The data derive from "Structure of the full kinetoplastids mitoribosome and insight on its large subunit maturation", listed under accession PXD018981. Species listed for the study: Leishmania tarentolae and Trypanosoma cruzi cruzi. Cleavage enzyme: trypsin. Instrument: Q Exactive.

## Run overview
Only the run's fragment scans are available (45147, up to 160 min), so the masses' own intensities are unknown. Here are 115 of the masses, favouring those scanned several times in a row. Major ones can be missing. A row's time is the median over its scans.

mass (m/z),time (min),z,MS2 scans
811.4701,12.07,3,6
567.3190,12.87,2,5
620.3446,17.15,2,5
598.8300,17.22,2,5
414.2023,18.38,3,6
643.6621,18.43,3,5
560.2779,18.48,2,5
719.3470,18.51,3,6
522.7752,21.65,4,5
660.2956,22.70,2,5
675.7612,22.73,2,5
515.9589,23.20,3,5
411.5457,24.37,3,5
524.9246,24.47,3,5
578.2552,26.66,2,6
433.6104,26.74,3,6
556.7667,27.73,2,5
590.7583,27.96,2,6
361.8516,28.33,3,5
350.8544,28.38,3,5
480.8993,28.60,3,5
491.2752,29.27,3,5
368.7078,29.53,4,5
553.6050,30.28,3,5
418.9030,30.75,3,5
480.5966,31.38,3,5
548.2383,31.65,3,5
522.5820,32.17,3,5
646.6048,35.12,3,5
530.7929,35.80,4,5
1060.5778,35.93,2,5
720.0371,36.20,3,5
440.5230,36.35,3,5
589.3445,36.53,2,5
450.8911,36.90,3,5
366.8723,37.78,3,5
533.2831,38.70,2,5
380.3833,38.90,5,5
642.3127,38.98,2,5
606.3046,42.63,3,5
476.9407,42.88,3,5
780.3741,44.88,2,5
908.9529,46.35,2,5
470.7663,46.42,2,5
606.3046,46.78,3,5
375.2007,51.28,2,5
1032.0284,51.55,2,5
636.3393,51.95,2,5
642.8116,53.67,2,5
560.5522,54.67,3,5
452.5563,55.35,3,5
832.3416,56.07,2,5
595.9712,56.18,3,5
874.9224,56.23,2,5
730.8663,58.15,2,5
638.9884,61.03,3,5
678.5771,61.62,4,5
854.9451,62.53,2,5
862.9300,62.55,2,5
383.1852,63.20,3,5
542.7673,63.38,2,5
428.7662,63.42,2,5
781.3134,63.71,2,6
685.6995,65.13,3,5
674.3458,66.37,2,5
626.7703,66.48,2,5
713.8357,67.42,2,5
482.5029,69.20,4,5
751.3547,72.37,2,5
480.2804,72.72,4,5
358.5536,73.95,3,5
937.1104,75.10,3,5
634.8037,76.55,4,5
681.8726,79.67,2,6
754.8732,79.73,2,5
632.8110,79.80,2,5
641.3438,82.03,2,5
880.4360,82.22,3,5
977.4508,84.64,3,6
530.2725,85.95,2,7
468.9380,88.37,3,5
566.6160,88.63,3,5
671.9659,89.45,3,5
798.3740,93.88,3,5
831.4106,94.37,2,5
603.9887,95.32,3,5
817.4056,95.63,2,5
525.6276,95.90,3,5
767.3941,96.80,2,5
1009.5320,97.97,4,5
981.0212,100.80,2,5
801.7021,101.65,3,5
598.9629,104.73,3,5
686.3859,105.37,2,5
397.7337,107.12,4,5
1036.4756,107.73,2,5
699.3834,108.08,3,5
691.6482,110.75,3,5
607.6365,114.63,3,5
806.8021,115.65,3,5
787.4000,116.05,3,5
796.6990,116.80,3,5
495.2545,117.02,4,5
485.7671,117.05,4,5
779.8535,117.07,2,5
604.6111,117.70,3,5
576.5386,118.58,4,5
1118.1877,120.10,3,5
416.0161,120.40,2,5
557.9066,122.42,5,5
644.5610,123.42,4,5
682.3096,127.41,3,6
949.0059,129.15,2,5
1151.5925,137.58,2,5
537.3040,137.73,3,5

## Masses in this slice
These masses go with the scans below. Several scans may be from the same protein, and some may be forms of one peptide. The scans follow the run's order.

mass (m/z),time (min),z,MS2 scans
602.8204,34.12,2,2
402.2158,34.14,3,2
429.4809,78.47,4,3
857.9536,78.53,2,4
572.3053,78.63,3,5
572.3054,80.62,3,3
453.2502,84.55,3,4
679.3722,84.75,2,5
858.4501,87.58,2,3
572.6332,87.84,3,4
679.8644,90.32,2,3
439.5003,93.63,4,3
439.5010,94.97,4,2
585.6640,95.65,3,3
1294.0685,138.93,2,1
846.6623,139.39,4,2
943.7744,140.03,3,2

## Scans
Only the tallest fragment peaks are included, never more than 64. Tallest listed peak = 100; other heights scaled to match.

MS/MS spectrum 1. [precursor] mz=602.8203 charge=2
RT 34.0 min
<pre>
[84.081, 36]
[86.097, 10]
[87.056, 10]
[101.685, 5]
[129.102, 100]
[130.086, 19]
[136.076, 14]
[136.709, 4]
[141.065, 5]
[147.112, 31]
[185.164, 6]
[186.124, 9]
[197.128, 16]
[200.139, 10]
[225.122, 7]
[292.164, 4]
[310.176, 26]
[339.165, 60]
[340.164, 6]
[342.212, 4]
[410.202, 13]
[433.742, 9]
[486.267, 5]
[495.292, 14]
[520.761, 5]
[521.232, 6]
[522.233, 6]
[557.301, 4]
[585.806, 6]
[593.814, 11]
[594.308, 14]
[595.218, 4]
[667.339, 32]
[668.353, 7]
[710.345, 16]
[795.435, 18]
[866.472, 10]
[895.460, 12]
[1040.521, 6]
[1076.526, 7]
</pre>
Fragment annotation: 84.08 immonium K-17; 86.10 immonium L/I; 87.06 immonium N; 129.10 y1-18; 130.09 y1-17; 136.08 immonium Y; 147.11 y1; 186.12 internal KG; 197.13 a2; 200.14 internal AK; 225.12 b2; 292.16 y2-18; 310.18 y2; 339.17 b3; 410.20 b4; 433.74 y8^2+; 495.29 y4; 520.76 b10-18^2+; 593.81 prec-18^2+; 594.31 prec-17^2+; 667.34 y6; 710.35 b7; 795.44 y7; 866.47 y8; 895.46 b9; 1040.52 b10-18
Likeliest peptide: [-17.0265]-QLNAKGDGKYK
Probability correct: 99%
Other candidates: nothing close
Source protein: dihydrolipoyllysine-residue acetyltransferase (ECC02_005820, A0A7J6Y4U5, Trypanosoma cruzi)

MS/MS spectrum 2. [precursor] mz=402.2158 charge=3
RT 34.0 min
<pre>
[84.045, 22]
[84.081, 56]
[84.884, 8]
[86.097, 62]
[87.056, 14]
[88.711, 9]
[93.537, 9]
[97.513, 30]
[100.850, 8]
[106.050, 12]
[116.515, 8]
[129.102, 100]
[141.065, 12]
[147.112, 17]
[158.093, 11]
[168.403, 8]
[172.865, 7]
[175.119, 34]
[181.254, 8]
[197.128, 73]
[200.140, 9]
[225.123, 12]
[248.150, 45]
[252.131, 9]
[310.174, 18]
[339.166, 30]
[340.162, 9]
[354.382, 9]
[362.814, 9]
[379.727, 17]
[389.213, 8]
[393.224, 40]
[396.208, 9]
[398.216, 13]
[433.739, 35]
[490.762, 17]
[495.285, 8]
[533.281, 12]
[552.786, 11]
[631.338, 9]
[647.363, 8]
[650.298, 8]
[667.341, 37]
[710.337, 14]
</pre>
Same neutral mass as scan 1, in a different charge state and at about the same time. The peaks in common include that scan's b2, b3, b7, y1, y2, y4, y6 and y8^2+.
Fragment annotation: 84.05 a1; 84.08 immonium K-17; 86.10 immonium L/I; 87.06 immonium N; 129.10 y1-18; 147.11 y1; 197.13 a2; 200.14 internal AK; 225.12 b2; 248.15 y4^2+; 310.17 y2; 339.17 b3; 389.21 y7-18^2+; 396.21 prec-18^3+; 398.22 y7^2+; 433.74 y8^2+; 490.76 y9^2+; 495.29 y4; 667.34 y6; 710.34 b7
Likeliest peptide: [-17.0265]-QLNAKGDGKYK
Probability correct: 99%
Other candidates: nothing close
Source protein: dihydrolipoyllysine-residue acetyltransferase (ECC02_005820, A0A7J6Y4U5, Trypanosoma cruzi)

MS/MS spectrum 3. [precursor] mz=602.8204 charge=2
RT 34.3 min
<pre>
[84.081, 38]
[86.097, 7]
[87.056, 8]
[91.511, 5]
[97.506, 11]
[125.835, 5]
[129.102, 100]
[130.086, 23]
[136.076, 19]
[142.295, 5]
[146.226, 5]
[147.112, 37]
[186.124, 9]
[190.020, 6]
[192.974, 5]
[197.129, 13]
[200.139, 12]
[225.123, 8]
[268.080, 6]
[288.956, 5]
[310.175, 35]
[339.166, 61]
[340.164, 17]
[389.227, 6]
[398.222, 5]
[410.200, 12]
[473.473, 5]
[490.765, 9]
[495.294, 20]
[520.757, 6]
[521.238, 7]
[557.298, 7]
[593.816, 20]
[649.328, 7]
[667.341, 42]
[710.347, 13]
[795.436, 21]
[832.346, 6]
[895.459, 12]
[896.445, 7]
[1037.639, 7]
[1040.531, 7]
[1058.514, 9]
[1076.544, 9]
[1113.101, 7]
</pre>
The same precursor as scan 1 and at about the same time. Recurring here: that scan's b4, b7, b9, y1, y2, y4, y6 and y7.
Fragment annotation: 84.08 immonium K-17; 86.10 immonium L/I; 87.06 immonium N; 129.10 y1-18; 130.09 y1-17; 136.08 immonium Y; 147.11 y1; 186.12 internal KG; 197.13 a2; 200.14 internal AK; 225.12 b2; 310.18 y2; 339.17 b3; 398.22 y7^2+; 410.20 b4; 490.77 y9^2+; 495.29 y4; 520.76 b10-18^2+; 593.82 prec-18^2+; 649.33 y6-18; 667.34 y6; 710.35 b7; 795.44 y7; 895.46 b9; 1040.53 b10-18; 1058.51 b10
Likeliest peptide: [-17.0265]-QLNAKGDGKYK
Probability correct: 99%
Other candidates: nothing close
Source protein: dihydrolipoyllysine-residue acetyltransferase (ECC02_005820, A0A7J6Y4U5, Trypanosoma cruzi)

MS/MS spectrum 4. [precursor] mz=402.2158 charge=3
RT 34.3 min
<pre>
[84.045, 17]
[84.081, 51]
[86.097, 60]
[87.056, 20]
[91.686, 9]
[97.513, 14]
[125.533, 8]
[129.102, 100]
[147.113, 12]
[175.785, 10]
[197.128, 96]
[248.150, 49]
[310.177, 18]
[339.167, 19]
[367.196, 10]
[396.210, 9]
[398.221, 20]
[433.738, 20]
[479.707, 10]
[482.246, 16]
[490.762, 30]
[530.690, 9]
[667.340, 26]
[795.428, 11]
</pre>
Same precursor as scan 2 and at about the same time. The peaks in common include that scan's b3, y1, y2, y4^2+, y6, y7^2+, y8^2+ and y9^2+.
Fragment annotation: 84.05 a1; 84.08 immonium K-17; 86.10 immonium L/I; 87.06 immonium N; 129.10 y1-18; 147.11 y1; 197.13 a2; 248.15 y4^2+; 310.18 y2; 339.17 b3; 396.21 prec-18^3+; 398.22 y7^2+; 433.74 y8^2+; 482.25 y9-17^2+; 490.76 y9^2+; 667.34 y6; 795.43 y7
Likeliest peptide: [-17.0265]-QLNAKGDGKYK
Probability correct: 99%
Other candidates: nothing close
Source protein: dihydrolipoyllysine-residue acetyltransferase (ECC02_005820, A0A7J6Y4U5, Trypanosoma cruzi)

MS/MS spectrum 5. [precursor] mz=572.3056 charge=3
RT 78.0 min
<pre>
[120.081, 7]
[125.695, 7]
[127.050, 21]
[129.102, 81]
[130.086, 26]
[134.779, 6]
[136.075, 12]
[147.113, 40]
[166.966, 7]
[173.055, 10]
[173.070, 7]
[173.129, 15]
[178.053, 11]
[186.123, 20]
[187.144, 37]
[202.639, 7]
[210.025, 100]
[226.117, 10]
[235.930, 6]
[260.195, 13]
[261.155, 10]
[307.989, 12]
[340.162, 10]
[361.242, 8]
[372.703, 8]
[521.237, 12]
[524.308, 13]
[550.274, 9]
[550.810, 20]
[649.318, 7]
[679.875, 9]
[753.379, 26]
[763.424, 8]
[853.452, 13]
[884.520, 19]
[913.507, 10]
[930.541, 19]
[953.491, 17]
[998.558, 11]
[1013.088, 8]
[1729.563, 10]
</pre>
Fragment annotation: 129.10 y1-18; 130.09 y1-17; 136.08 immonium Y; 147.11 y1; 173.06 b2; 260.20 y2; 340.16 b4-18; 361.24 y3; 372.70 b7-18^2+; 521.24 b5; 524.31 y4; 649.32 b6; 753.38 y6; 763.42 y13-17^2+; 953.49 y8
Likeliest peptide: GDGKYKITVNDYTIK
Probability correct: 99%
Other candidates: nothing close
Source protein: dihydrolipoyllysine-residue acetyltransferase (ECC02_005820, A0A7J6Y4U5, Trypanosoma cruzi)

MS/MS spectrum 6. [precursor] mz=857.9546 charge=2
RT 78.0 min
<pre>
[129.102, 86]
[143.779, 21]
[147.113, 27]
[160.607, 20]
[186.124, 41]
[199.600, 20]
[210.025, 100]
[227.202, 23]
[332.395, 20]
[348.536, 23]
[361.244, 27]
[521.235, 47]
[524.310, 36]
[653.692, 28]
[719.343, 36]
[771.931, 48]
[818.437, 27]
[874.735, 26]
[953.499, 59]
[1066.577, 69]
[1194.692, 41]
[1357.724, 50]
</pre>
The same neutral mass as scan 5, at another charge and at about the same time. The peaks in common include that scan's b5, y1, y3, y4 and y8.
Fragment annotation: 129.10 y1-18; 147.11 y1; 186.12 internal GK; 361.24 y3; 521.24 b5; 524.31 y4; 719.34 b13-18^2+; 771.93 y13^2+; 953.50 y8; 1066.58 y9; 1194.69 y10; 1357.72 y11
Likeliest peptide: GDGKYKITVNDYTIK
Probability correct: 99%
Other candidates: nothing close
Source protein: dihydrolipoyllysine-residue acetyltransferase (ECC02_005820, A0A7J6Y4U5, Trypanosoma cruzi)

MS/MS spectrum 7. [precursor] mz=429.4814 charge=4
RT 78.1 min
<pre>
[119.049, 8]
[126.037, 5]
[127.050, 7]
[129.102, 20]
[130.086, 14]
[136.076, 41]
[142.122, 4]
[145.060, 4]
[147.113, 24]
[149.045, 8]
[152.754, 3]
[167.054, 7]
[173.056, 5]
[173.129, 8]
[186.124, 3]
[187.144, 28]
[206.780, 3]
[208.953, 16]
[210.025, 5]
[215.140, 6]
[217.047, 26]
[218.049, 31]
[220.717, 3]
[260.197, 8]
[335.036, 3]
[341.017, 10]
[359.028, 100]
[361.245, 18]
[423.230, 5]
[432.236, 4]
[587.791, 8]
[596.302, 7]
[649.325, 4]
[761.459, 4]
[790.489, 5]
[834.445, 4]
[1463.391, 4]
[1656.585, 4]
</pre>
The same neutral mass as scan 5, in a different charge state and at about the same time. Shared peaks include that scan's b2, b6, y1, y2 and y3.
Fragment annotation: 129.10 y1-18; 130.09 y1-17; 136.08 immonium Y; 145.06 a2; 147.11 y1; 173.06 b2; 260.20 y2; 361.25 y3; 423.23 b8-18^2+; 432.24 b8^2+; 587.79 b11-17^2+; 596.30 b11^2+; 649.33 b6; 834.45 y7-18
Likeliest peptide: GDGKYKITVNDYTIK
Probability correct: 99%
Other candidates: nothing close
Source protein: dihydrolipoyllysine-residue acetyltransferase (ECC02_005820, A0A7J6Y4U5, Trypanosoma cruzi)

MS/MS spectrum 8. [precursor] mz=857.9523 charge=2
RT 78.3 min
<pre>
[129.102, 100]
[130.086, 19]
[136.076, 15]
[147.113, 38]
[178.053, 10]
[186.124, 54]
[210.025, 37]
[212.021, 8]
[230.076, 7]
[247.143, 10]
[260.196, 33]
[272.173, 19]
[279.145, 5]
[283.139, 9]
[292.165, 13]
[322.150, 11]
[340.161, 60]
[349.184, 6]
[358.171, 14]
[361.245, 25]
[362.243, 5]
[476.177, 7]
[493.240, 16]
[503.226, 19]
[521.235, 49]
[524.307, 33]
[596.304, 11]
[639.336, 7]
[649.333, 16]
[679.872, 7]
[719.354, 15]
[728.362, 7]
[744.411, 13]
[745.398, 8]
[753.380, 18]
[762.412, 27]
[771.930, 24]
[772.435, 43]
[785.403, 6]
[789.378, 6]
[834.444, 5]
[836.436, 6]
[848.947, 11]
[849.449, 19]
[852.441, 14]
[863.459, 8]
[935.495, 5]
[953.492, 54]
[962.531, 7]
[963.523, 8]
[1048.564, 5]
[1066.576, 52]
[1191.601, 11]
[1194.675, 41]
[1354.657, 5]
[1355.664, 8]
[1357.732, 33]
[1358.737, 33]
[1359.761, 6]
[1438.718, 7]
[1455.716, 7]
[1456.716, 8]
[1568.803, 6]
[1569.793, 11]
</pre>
Same precursor as scan 6 and at about the same time. Shared peaks include scan 6's y1, y3, y4, y8, y9, y10, y11 and y13^2+.
Fragment annotation: 129.10 y1-18; 130.09 y1-17; 136.08 immonium Y; 147.11 y1; 186.12 internal GK; 230.08 b3; 260.20 y2; 292.17 internal KY; 340.16 b4-18; 349.18 internal GKY; 358.17 b4; 361.25 y3; 493.24 a5; 503.23 b5-18; 521.24 b5; 524.31 y4; 596.30 b11^2+; 639.34 y5; 649.33 b6; 719.35 b13-18^2+; 728.36 b13^2+; 744.41 b7-18; 745.40 b7-17; 753.38 y6; 762.41 b7; 771.93 y13^2+; 772.44 y13^2+ iso1; 834.44 y7-18; 848.95 prec-18^2+; 849.45 prec-17^2+; 852.44 y7; 863.46 b8; 935.50 y8-18; 953.49 y8; 962.53 b9; 1048.56 y9-18; 1066.58 y9; 1191.60 b11; 1194.68 y10; 1354.66 b12; 1355.66 b12 iso1; 1357.73 y11; 1358.74 y11 iso1; 1455.72 b13; 1456.72 b13 iso1; 1568.80 b14; 1569.79 b14 iso1
Likeliest peptide: GDGKYKITVNDYTIK
Probability correct: 99%
Other candidates: nothing close
Source protein: dihydrolipoyllysine-residue acetyltransferase (ECC02_005820, A0A7J6Y4U5, Trypanosoma cruzi)

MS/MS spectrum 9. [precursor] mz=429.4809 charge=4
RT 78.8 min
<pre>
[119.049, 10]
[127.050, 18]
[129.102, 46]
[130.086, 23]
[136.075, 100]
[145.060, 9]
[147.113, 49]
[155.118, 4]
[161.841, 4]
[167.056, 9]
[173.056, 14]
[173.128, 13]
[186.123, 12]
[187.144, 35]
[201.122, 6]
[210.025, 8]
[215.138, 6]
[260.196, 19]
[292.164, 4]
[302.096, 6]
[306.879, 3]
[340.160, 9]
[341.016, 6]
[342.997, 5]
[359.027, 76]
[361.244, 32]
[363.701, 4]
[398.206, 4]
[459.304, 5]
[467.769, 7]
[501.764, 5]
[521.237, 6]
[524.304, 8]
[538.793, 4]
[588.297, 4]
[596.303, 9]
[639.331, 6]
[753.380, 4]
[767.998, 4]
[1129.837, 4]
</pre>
Same neutral mass as scan 6, at another charge. Shared peaks include that scan's b5, y1, y3 and y4.
Fragment annotation: 129.10 y1-18; 130.09 y1-17; 136.08 immonium Y; 145.06 a2; 147.11 y1; 173.06 b2; 173.13 internal TV-28; 186.12 internal GK; 187.14 internal IT-28; 201.12 internal TV; 215.14 internal IT; 260.20 y2; 292.16 internal KY; 340.16 b4-18; 361.24 y3; 521.24 b5; 524.30 y4; 538.79 b10^2+; 596.30 b11^2+; 639.33 y5; 753.38 y6
Likeliest peptide: GDGKYKITVNDYTIK
Probability correct: 99%
Other candidates: nothing close
Source protein: dihydrolipoyllysine-residue acetyltransferase (ECC02_005820, A0A7J6Y4U5, Trypanosoma cruzi)

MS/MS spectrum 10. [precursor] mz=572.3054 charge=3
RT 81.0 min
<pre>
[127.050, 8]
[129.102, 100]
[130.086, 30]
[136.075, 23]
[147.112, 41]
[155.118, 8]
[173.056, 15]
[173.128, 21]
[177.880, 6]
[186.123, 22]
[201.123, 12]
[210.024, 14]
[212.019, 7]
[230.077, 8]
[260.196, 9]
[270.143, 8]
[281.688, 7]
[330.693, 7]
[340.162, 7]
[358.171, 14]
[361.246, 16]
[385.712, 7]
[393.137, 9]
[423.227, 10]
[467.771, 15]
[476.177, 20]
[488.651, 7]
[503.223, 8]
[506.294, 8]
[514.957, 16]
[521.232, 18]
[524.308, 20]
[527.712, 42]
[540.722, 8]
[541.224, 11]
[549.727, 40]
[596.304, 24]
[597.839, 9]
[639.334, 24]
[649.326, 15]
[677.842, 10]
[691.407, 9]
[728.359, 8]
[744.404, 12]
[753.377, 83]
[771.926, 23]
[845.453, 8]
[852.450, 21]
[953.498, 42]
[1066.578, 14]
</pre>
Same neutral mass as scan 9, in a different charge state, but 2 min later. Shared peaks include that scan's b5, b11^2+, y1, y2, y3, y4, y5 and y6.
Fragment annotation: 129.10 y1-18; 130.09 y1-17; 136.08 immonium Y; 147.11 y1; 173.06 b2; 173.13 internal TV-28; 186.12 internal GK; 201.12 internal TV; 230.08 b3; 260.20 y2; 340.16 b4-18; 358.17 b4; 361.25 y3; 393.14 internal NDY; 423.23 b8-18^2+; 503.22 b5-18; 506.29 y4-18; 514.96 y13^3+; 521.23 b5; 524.31 y4; 596.30 b11^2+; 597.84 y10^2+; 639.33 y5; 649.33 b6; 677.84 b12^2+; 728.36 b13^2+; 744.40 b7-18; 753.38 y6; 771.93 y13^2+; 845.45 b8-18; 852.45 y7; 953.50 y8; 1066.58 y9
Likeliest peptide: GDGKYKITVNDYTIK
Probability correct: 99%
Other candidates: nothing close
Source protein: dihydrolipoyllysine-residue acetyltransferase (ECC02_005820, A0A7J6Y4U5, Trypanosoma cruzi)

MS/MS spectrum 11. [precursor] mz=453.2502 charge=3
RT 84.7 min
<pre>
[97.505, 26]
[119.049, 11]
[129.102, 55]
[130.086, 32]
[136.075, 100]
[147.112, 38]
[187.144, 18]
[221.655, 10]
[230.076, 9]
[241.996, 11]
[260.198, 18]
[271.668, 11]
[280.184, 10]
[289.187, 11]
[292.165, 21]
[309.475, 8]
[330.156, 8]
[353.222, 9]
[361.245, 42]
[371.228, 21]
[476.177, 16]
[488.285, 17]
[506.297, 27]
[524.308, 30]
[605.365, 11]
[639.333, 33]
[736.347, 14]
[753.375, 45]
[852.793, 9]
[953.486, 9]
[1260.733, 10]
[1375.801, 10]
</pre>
Against scan 8, this peptide measures about 357.16 Da lighter. The peaks in common include scan 8's y1, y2, y3, y4, y5, y6 and y8. Moved by the same mass: that scan's b6 to 292.17 (b2 here), b8 to 506.30 (b4 here), b9 to 605.37 (b5 here).
Fragment annotation: 129.10 y1-18; 130.09 y1-17; 136.08 immonium Y; 147.11 y1; 230.08 internal ND; 260.20 y2; 292.17 b2; 361.25 y3; 488.29 b4-18; 506.30 b4; 524.31 y4; 605.37 b5; 639.33 y5; 736.35 y6-17; 753.38 y6; 953.49 y8
Likeliest peptide: YKITVNDYTIK
Probability correct: 99%
Other candidates: nothing close
Source protein: dihydrolipoyllysine-residue acetyltransferase (ECC02_005820, A0A7J6Y4U5, Trypanosoma cruzi)

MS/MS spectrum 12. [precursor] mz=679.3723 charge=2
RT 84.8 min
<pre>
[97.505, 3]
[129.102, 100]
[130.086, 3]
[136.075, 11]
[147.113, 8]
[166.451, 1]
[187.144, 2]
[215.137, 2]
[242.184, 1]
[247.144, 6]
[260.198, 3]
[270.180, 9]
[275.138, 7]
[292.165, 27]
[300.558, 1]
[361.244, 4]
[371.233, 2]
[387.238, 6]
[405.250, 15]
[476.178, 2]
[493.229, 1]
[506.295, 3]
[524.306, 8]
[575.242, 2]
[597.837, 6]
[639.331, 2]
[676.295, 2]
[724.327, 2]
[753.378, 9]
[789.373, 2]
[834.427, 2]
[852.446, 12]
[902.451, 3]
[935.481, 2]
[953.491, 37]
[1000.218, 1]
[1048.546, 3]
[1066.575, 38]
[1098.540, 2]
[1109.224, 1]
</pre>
Same neutral mass as scan 11, at another charge and at about the same time. The peaks in common include scan 11's b4, y1, y2, y3, y4, y5, y6 and y8.
Fragment annotation: 129.10 y1-18; 130.09 y1-17; 136.08 immonium Y; 147.11 y1; 187.14 internal IT-28; 215.14 internal IT; 242.18 y2-18; 260.20 y2; 275.14 b2-17; 292.17 b2; 361.24 y3; 387.24 b3-18; 405.25 b3; 493.23 internal DYTI; 506.30 b4; 524.31 y4; 597.84 y10^2+; 639.33 y5; 753.38 y6; 834.43 b7; 852.45 y7; 935.48 y8-18; 953.49 y8; 1066.58 y9; 1098.54 b9
Likeliest peptide: YKITVNDYTIK
Probability correct: 99%
Other candidates: nothing close
Source protein: dihydrolipoyllysine-residue acetyltransferase (ECC02_005820, A0A7J6Y4U5, Trypanosoma cruzi)

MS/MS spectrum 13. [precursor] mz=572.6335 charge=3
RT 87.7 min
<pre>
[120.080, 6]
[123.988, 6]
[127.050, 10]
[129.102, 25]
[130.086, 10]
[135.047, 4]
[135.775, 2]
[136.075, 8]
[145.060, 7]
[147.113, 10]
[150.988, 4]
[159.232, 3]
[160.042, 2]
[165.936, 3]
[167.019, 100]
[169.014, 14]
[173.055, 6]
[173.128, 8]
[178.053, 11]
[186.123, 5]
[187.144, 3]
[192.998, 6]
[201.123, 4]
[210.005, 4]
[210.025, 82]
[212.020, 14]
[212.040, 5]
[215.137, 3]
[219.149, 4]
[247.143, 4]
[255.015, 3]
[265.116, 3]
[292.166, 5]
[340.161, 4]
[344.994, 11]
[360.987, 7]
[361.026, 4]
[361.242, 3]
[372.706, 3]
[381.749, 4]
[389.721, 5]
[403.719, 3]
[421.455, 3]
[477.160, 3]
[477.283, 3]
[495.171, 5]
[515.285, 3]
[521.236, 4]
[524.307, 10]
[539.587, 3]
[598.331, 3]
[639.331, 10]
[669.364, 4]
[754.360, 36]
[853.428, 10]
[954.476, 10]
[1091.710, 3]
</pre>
Relative to scan 7, this peptide measures about 0.98 Da heavier. Shared peaks include scan 7's b2, y1 and y3.
Fragment annotation: 129.10 y1-18; 130.09 y1-17; 136.08 immonium Y; 145.06 a2; 147.11 y1; 173.06 b2; 340.16 b4-18; 361.24 y3; 372.71 b7-18^2+; 477.28 internal GKYK; 495.17 internal N[+0.9840]DYT; 515.29 y13^3+; 521.24 b5; 524.31 y4; 598.33 y10^2+; 639.33 y5; 754.36 y6; 853.43 y7; 954.48 y8
Likeliest peptide: GDGKYKITVN[+0.9840]DYTIK
Probability correct: 99%
Other candidates: nothing close
Source protein: dihydrolipoyllysine-residue acetyltransferase (ECC02_005820, A0A7J6Y4U5, Trypanosoma cruzi)

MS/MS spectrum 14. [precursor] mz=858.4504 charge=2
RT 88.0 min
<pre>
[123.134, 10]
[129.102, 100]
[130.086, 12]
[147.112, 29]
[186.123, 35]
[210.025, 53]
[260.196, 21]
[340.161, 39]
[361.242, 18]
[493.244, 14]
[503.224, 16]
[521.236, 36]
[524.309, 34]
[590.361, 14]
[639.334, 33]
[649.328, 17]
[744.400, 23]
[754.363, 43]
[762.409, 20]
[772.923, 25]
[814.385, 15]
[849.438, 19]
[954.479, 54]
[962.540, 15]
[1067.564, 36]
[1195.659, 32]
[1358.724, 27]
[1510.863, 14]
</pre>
Same neutral mass as scan 13, in a different charge state and at about the same time. Shared peaks include that scan's b5, y1, y3, y4, y5, y6 and y8.
Fragment annotation: 129.10 y1-18; 130.09 y1-17; 147.11 y1; 186.12 internal GK; 260.20 y2; 340.16 b4-18; 361.24 y3; 493.24 a5; 503.22 b5-18; 521.24 b5; 524.31 y4; 639.33 y5; 649.33 b6; 744.40 b7-18; 754.36 y6; 762.41 b7; 849.44 prec-18^2+; 954.48 y8; 962.54 b9; 1067.56 y9; 1195.66 y10; 1358.72 y11
Likeliest peptide: GDGKYKITVN[+0.9840]DYTIK
Probability correct: 99%
Other candidates: nothing close
Source protein: dihydrolipoyllysine-residue acetyltransferase (ECC02_005820, A0A7J6Y4U5, Trypanosoma cruzi)

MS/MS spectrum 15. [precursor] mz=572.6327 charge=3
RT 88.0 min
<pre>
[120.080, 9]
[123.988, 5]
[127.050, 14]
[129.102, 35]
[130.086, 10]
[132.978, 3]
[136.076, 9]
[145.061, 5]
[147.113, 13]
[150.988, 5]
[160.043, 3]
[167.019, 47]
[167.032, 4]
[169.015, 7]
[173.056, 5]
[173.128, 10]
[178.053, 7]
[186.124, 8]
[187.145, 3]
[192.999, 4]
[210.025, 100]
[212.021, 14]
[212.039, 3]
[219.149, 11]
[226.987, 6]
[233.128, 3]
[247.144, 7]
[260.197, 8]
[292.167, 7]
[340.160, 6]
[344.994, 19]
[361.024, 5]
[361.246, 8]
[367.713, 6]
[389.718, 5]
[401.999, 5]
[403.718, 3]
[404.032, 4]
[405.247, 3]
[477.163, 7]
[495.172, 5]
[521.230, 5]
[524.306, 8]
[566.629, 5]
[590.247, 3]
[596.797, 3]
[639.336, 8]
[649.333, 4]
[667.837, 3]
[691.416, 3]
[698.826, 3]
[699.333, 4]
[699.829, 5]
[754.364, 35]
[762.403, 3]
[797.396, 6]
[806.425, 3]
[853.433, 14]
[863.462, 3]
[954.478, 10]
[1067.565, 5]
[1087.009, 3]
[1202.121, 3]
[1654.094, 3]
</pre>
Same precursor as scan 13 and at about the same time. Recurring here: scan 13's b5, y1, y3, y4, y5, y6, y7 and y8.
Fragment annotation: 129.10 y1-18; 130.09 y1-17; 136.08 immonium Y; 145.06 a2; 147.11 y1; 173.06 b2; 260.20 y2; 340.16 b4-18; 361.25 y3; 405.25 internal YKI; 495.17 internal N[+0.9840]DYT; 521.23 b5; 524.31 y4; 566.63 prec-18^3+; 596.80 b11^2+; 639.34 y5; 649.33 b6; 754.36 y6; 853.43 y7; 863.46 b8; 954.48 y8; 1067.57 y9
Likeliest peptide: GDGKYKITVN[+0.9840]DYTIK
Probability correct: 99%
Other candidates: nothing close
Source protein: dihydrolipoyllysine-residue acetyltransferase (ECC02_005820, A0A7J6Y4U5, Trypanosoma cruzi)

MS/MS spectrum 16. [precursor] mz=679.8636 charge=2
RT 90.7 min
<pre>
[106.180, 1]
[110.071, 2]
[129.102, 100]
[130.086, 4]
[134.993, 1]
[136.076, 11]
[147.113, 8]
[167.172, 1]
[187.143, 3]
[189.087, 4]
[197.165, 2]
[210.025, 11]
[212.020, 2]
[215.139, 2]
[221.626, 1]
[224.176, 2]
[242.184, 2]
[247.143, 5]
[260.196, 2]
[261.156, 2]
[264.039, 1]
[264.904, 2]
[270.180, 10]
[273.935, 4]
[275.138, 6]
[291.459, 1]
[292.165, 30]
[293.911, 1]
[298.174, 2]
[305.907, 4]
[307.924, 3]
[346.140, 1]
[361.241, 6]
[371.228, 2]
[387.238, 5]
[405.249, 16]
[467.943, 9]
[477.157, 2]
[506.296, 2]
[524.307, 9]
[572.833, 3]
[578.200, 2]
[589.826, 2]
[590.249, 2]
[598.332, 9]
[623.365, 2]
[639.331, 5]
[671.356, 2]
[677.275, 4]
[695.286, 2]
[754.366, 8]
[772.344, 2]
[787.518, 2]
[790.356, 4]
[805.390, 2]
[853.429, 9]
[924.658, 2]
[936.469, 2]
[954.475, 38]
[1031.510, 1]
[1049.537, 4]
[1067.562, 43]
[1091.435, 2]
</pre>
Against scan 12, this peptide measures about 0.98 Da heavier. The peaks in common include that scan's b2, b3, b4, y1, y2, y3, y4 and y5. Shifted by that mass, divided by the ion's charge: scan 12's y6 to 754.37, y7 to 853.43, y8 to 954.48, y9 to 1067.56, y10^2+ to 598.33.
Fragment annotation: 129.10 y1-18; 130.09 y1-17; 136.08 immonium Y; 147.11 y1; 187.14 internal IT-28; 215.14 internal IT; 242.18 y2-18; 260.20 y2; 275.14 b2-17; 292.17 b2; 361.24 y3; 387.24 b3-18; 405.25 b3; 506.30 b4; 524.31 y4; 598.33 y10^2+; 639.33 y5; 754.37 y6; 853.43 y7; 936.47 y8-18; 954.48 y8; 1067.56 y9
Likeliest peptide: YKITVN[+0.9840]DYTIK
Probability correct: 99%
Other candidates: nothing close
Source protein: dihydrolipoyllysine-residue acetyltransferase (ECC02_005820, A0A7J6Y4U5, Trypanosoma cruzi)

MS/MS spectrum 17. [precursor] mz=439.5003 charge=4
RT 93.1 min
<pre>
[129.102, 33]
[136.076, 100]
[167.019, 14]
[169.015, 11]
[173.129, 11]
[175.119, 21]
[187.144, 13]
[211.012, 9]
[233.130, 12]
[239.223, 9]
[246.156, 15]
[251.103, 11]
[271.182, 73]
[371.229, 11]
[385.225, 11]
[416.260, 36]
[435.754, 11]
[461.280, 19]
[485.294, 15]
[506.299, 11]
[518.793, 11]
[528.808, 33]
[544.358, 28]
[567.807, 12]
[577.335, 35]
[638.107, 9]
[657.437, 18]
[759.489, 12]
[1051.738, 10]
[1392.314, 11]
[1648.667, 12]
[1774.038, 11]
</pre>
Relative to scan 12, the neutral mass is about 397.24 Da heavier. The peaks in common include scan 12's b4. Moved by the same mass: that scan's y1 to 544.36 (y5 here), y2 to 657.44 (y6 here).
Fragment annotation: 136.08 immonium Y; 175.12 y1; 246.16 y2; 371.23 y7-17^2+; 416.26 y4; 461.28 y8^2+; 506.30 b4; 518.79 y9^2+; 544.36 y5; 657.44 y6
Likeliest peptide: YKITVNDYTIKAVAR
Probability correct: 99%
Other candidates: nothing close
Source protein: dihydrolipoyllysine-residue acetyltransferase (ECC02_005820, A0A7J6Y4U5, Trypanosoma cruzi)

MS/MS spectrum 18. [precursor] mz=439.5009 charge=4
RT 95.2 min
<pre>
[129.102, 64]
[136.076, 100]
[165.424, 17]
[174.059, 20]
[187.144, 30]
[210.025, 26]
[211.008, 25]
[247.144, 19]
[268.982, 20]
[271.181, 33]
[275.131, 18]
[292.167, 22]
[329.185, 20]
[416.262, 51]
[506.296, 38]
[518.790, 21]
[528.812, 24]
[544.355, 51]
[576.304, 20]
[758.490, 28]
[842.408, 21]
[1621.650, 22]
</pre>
Same precursor as scan 17, but 2 min later. Shared peaks include that scan's b4, y4, y5 and y9^2+.
Fragment annotation: 136.08 immonium Y; 292.17 b2; 416.26 y4; 506.30 b4; 518.79 y9^2+; 544.36 y5; 758.49 y7
Likeliest peptide: YKITVNDYTIKAVAR
Probability correct: 90%
Other candidates: nothing close
Source protein: dihydrolipoyllysine-residue acetyltransferase (ECC02_005820, A0A7J6Y4U5, Trypanosoma cruzi)

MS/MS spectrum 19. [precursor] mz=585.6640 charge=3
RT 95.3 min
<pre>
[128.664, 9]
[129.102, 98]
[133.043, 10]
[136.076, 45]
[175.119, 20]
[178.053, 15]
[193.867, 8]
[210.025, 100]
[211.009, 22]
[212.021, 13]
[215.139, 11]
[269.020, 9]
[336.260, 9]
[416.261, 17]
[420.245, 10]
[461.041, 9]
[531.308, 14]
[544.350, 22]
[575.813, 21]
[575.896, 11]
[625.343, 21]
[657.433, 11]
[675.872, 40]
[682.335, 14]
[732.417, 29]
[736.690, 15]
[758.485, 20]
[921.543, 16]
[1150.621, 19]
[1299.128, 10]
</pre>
The same neutral mass as scan 17, in a different charge state, but 2 min later. Recurring here: that scan's y1, y4, y5 and y6.
Fragment annotation: 136.08 immonium Y; 175.12 y1; 215.14 internal IT; 416.26 y4; 531.31 y14^3+; 544.35 y5; 575.81 y10^2+; 625.34 y11^2+; 657.43 y6; 675.87 y12^2+; 732.42 y13^2+; 758.49 y7; 921.54 y8; 1150.62 y10
Likeliest peptide: YKITVNDYTIKAVAR
Probability correct: 99%
Other candidates: nothing close
Source protein: dihydrolipoyllysine-residue acetyltransferase (ECC02_005820, A0A7J6Y4U5, Trypanosoma cruzi)

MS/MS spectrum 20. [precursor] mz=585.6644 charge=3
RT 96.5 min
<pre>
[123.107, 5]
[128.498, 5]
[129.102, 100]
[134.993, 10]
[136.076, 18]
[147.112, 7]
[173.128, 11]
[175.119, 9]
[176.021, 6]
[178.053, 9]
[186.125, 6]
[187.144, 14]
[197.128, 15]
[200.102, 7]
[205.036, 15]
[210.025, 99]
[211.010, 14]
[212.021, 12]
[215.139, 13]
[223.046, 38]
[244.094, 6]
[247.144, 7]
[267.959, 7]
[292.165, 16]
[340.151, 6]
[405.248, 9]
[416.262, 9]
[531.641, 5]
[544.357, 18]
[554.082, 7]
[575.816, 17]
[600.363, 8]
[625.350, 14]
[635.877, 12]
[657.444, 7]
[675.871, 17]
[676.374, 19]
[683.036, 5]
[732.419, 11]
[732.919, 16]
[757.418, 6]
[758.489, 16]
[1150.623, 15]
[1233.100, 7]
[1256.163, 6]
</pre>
The same neutral mass as scan 17, in a different charge state, but 3 min later. Shared peaks include that scan's y1, y4, y5 and y6.
Fragment annotation: 136.08 immonium Y; 175.12 y1; 292.17 b2; 405.25 b3; 416.26 y4; 544.36 y5; 575.82 y10^2+; 625.35 y11^2+; 657.44 y6; 675.87 y12^2+; 676.37 y12^2+ iso1; 732.42 y13^2+; 732.92 y13^2+ iso1; 758.49 y7; 1150.62 y10
Likeliest peptide: YKITVNDYTIKAVAR
Probability correct: 99%
Other candidates: nothing close
Source protein: dihydrolipoyllysine-residue acetyltransferase (ECC02_005820, A0A7J6Y4U5, Trypanosoma cruzi)

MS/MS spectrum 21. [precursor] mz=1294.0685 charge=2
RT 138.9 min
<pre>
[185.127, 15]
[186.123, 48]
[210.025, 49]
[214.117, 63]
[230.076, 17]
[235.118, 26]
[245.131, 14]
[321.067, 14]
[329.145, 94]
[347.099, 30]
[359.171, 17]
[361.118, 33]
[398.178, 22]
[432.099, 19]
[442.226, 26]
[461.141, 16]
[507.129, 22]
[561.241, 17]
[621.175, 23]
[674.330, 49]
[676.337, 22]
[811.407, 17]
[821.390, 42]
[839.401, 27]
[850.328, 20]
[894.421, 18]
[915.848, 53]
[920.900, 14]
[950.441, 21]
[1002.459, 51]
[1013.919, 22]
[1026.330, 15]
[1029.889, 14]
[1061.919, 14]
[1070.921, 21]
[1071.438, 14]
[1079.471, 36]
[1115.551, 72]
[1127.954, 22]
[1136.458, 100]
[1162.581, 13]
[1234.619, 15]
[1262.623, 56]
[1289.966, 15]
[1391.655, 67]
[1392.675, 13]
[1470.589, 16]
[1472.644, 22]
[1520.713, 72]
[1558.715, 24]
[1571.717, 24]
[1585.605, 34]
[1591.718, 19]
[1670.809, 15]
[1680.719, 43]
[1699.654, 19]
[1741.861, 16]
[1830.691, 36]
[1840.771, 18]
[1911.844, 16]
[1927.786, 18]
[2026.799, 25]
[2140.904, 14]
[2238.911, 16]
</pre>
Fragment annotation: 185.13 y2-18; 186.12 a2; 214.12 b2; 230.08 internal DN; 235.12 internal PH; 245.13 internal ML; 321.07 internal C[+57.0215]C[+57.0215]; 329.15 b3; 347.10 internal C[+57.0215]AD; 359.17 internal NML; 361.12 internal DNM; 398.18 internal PHY; 442.23 b4; 461.14 internal C[+57.0215]ADN; 507.13 internal C[+57.0215]C[+57.0215]AD; 561.24 internal PHYY; 674.33 internal PHYYL; 676.34 b6; 811.41 a7; 821.39 b7-18; 839.40 b7; 920.90 b14^2+; 1002.46 b8; 1013.92 b16^2+; 1061.92 b17-18^2+; 1070.92 b17^2+; 1115.55 b9; 1127.95 b18-17^2+; 1136.46 b18^2+; 1234.62 a10; 1262.62 b10; 1391.66 b11; 1520.71 b12; 1680.72 b13; 1840.77 b14; 2026.80 b16; 2140.90 b17
Likeliest peptide: NVDIPHYYLFEEC[+57.0215]C[+57.0215]ADNMLAL
Probability correct: 99%
Other candidates: nothing close
Source protein: dihydrolipoyllysine-residue acetyltransferase (ECC02_005820, A0A7J6Y4U5, Trypanosoma cruzi)

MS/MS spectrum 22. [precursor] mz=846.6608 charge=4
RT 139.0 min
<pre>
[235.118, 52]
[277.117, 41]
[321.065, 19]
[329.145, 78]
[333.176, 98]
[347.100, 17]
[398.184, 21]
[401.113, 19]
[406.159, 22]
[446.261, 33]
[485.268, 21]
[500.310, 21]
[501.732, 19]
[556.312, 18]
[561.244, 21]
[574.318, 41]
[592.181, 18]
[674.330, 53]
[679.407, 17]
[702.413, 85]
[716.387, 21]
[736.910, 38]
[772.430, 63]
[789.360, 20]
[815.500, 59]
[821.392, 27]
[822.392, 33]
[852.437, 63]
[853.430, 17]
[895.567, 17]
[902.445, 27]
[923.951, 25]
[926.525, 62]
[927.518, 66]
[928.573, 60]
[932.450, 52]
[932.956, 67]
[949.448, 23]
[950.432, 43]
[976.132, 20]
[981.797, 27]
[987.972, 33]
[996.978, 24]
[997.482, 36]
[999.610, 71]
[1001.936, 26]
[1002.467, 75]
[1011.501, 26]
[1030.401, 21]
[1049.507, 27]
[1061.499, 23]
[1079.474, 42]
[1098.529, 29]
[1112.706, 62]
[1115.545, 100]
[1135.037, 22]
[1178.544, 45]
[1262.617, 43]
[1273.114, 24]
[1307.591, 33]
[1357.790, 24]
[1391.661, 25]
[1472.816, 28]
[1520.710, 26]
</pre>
Relative to scan 21, the neutral mass is about 796.49 Da heavier. Recurring here: that scan's b3, b8, b9, b10, b11 and b12.
Fragment annotation: 235.12 internal PH; 277.12 internal FE; 329.15 b3; 333.18 y3; 347.10 internal C[+57.0215]AD; 398.18 internal PHY; 406.16 internal FEE; 446.26 y4; 485.27 internal KQLN[+0.9840]; 500.31 y9^2+; 501.73 b8^2+; 561.24 internal PHYY; 574.32 y5; 674.33 internal PHYYL; 679.41 y12^2+; 702.41 y6; 736.91 y13^2+; 772.43 y14^2+; 815.50 y7; 821.39 b7-18; 852.44 y15^2+; 923.95 y16-17^2+; 928.57 y8; 932.45 y16^2+; 932.96 y16^2+ iso1; 987.97 y17-18^2+; 996.98 y17^2+; 997.48 y17^2+ iso1; 999.61 y9; 1002.47 b8; 1061.50 y18^2+; 1098.53 b9-17; 1112.71 y10; 1115.55 b9; 1135.04 y19^2+; 1262.62 b10; 1273.11 y21^2+; 1357.79 y12; 1391.66 b11; 1472.82 y13; 1520.71 b12
Likeliest peptide: NVDIPHYYLFEEC[+57.0215]C[+57.0215]ADNMLALIKQLN[+0.9840]AK
Probability correct: 95%
Other candidates: nothing close
Source protein: dihydrolipoyllysine-residue acetyltransferase (ECC02_005820, A0A7J6Y4U5, Trypanosoma cruzi)

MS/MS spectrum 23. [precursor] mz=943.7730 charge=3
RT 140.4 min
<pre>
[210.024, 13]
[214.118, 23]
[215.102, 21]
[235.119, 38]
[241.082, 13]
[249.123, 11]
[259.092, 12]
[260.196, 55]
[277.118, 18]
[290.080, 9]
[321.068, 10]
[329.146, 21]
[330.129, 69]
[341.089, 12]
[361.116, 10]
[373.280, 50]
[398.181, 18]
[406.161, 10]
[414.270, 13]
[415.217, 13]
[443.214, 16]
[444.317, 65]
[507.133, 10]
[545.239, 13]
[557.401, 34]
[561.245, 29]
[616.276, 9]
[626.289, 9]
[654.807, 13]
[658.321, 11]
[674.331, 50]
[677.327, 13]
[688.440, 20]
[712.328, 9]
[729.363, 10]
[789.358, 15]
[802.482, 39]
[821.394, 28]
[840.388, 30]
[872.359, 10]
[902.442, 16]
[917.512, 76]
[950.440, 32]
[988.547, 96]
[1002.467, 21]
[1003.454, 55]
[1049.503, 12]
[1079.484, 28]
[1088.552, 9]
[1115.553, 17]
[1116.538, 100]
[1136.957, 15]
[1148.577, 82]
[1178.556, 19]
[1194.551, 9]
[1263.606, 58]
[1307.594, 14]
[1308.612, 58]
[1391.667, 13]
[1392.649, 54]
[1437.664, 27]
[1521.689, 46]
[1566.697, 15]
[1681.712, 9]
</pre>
Fragment annotation: 215.10 b2; 235.12 internal PH; 241.08 internal EE-18; 249.12 internal FE-28; 259.09 internal EE; 260.20 y2; 277.12 internal FE; 290.08 internal EC[+57.0215]; 321.07 internal C[+57.0215]C[+57.0215]; 330.13 b3; 361.12 internal DNM; 373.28 y3; 398.18 internal PHY; 406.16 internal FEE; 415.22 a4; 443.21 b4; 444.32 y4; 507.13 internal C[+57.0215]C[+57.0215]AD; 557.40 y5; 561.25 internal PHYY; 654.81 y11^2+; 674.33 internal PHYYL; 677.33 b6; 688.44 y6; 802.48 y7; 821.39 internal PHYYLF; 840.39 b7; 917.51 y8; 988.55 y9; 1003.45 b8; 1116.54 b9; 1136.96 b18^2+; 1148.58 y10; 1263.61 b10; 1308.61 y11; 1392.65 b11; 1437.66 y12; 1521.69 b12; 1566.70 y13; 1681.71 b13
Likeliest peptide: N[+0.9840]VDIPHYYLFEEC[+57.0215]C[+57.0215]ADNMLALIK
Probability correct: 95%
Other candidates: nothing close
Source protein: dihydrolipoyllysine-residue acetyltransferase (ECC02_005820, A0A7J6Y4U5, Trypanosoma cruzi)

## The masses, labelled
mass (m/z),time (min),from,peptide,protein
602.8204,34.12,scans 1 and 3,[-17.0265]-QLNAKGDGKYK,dihydrolipoyllysine-residue acetyltransferase (A0A7J6Y4U5)
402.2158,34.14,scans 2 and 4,[-17.0265]-QLNAKGDGKYK,dihydrolipoyllysine-residue acetyltransferase (A0A7J6Y4U5)
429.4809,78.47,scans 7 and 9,GDGKYKITVNDYTIK,dihydrolipoyllysine-residue acetyltransferase (A0A7J6Y4U5)
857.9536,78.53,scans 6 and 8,GDGKYKITVNDYTIK,dihydrolipoyllysine-residue acetyltransferase (A0A7J6Y4U5)
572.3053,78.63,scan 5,GDGKYKITVNDYTIK,dihydrolipoyllysine-residue acetyltransferase (A0A7J6Y4U5)
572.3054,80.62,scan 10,GDGKYKITVNDYTIK,dihydrolipoyllysine-residue acetyltransferase (A0A7J6Y4U5)
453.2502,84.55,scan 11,YKITVNDYTIK,dihydrolipoyllysine-residue acetyltransferase (A0A7J6Y4U5)
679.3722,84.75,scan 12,YKITVNDYTIK,dihydrolipoyllysine-residue acetyltransferase (A0A7J6Y4U5)
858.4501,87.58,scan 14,GDGKYKITVN[+0.9840]DYTIK,dihydrolipoyllysine-residue acetyltransferase (A0A7J6Y4U5)
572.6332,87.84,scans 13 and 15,GDGKYKITVN[+0.9840]DYTIK,dihydrolipoyllysine-residue acetyltransferase (A0A7J6Y4U5)
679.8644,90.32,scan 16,YKITVN[+0.9840]DYTIK,dihydrolipoyllysine-residue acetyltransferase (A0A7J6Y4U5)
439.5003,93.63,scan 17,YKITVNDYTIKAVAR,dihydrolipoyllysine-residue acetyltransferase (A0A7J6Y4U5)
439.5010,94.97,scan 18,YKITVNDYTIKAVAR,dihydrolipoyllysine-residue acetyltransferase (A0A7J6Y4U5)
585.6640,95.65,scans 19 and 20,YKITVNDYTIKAVAR,dihydrolipoyllysine-residue acetyltransferase (A0A7J6Y4U5)
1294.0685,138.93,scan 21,NVDIPHYYLFEEC[+57.0215]C[+57.0215]ADNMLAL,dihydrolipoyllysine-residue acetyltransferase (A0A7J6Y4U5)
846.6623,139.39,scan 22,NVDIPHYYLFEEC[+57.0215]C[+57.0215]ADNMLALIKQLN[+0.9840]AK,dihydrolipoyllysine-residue acetyltransferase (A0A7J6Y4U5)
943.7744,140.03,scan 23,N[+0.9840]VDIPHYYLFEEC[+57.0215]C[+57.0215]ADNMLALIK,dihydrolipoyllysine-residue acetyltransferase (A0A7J6Y4U5)

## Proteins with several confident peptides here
- Scans 1, 2, 3, 4, 5, 6, 7, 8, 9, 10, 11, 12, 13, 14, 15, 16, 17, 18, 19, 20, 21, 22 and 23: 7 peptides of dihydrolipoyllysine-residue acetyltransferase (ECC02_005820, A0A7J6Y4U5, Trypanosoma cruzi). These scans cover residues 258-304 of its 471 residues.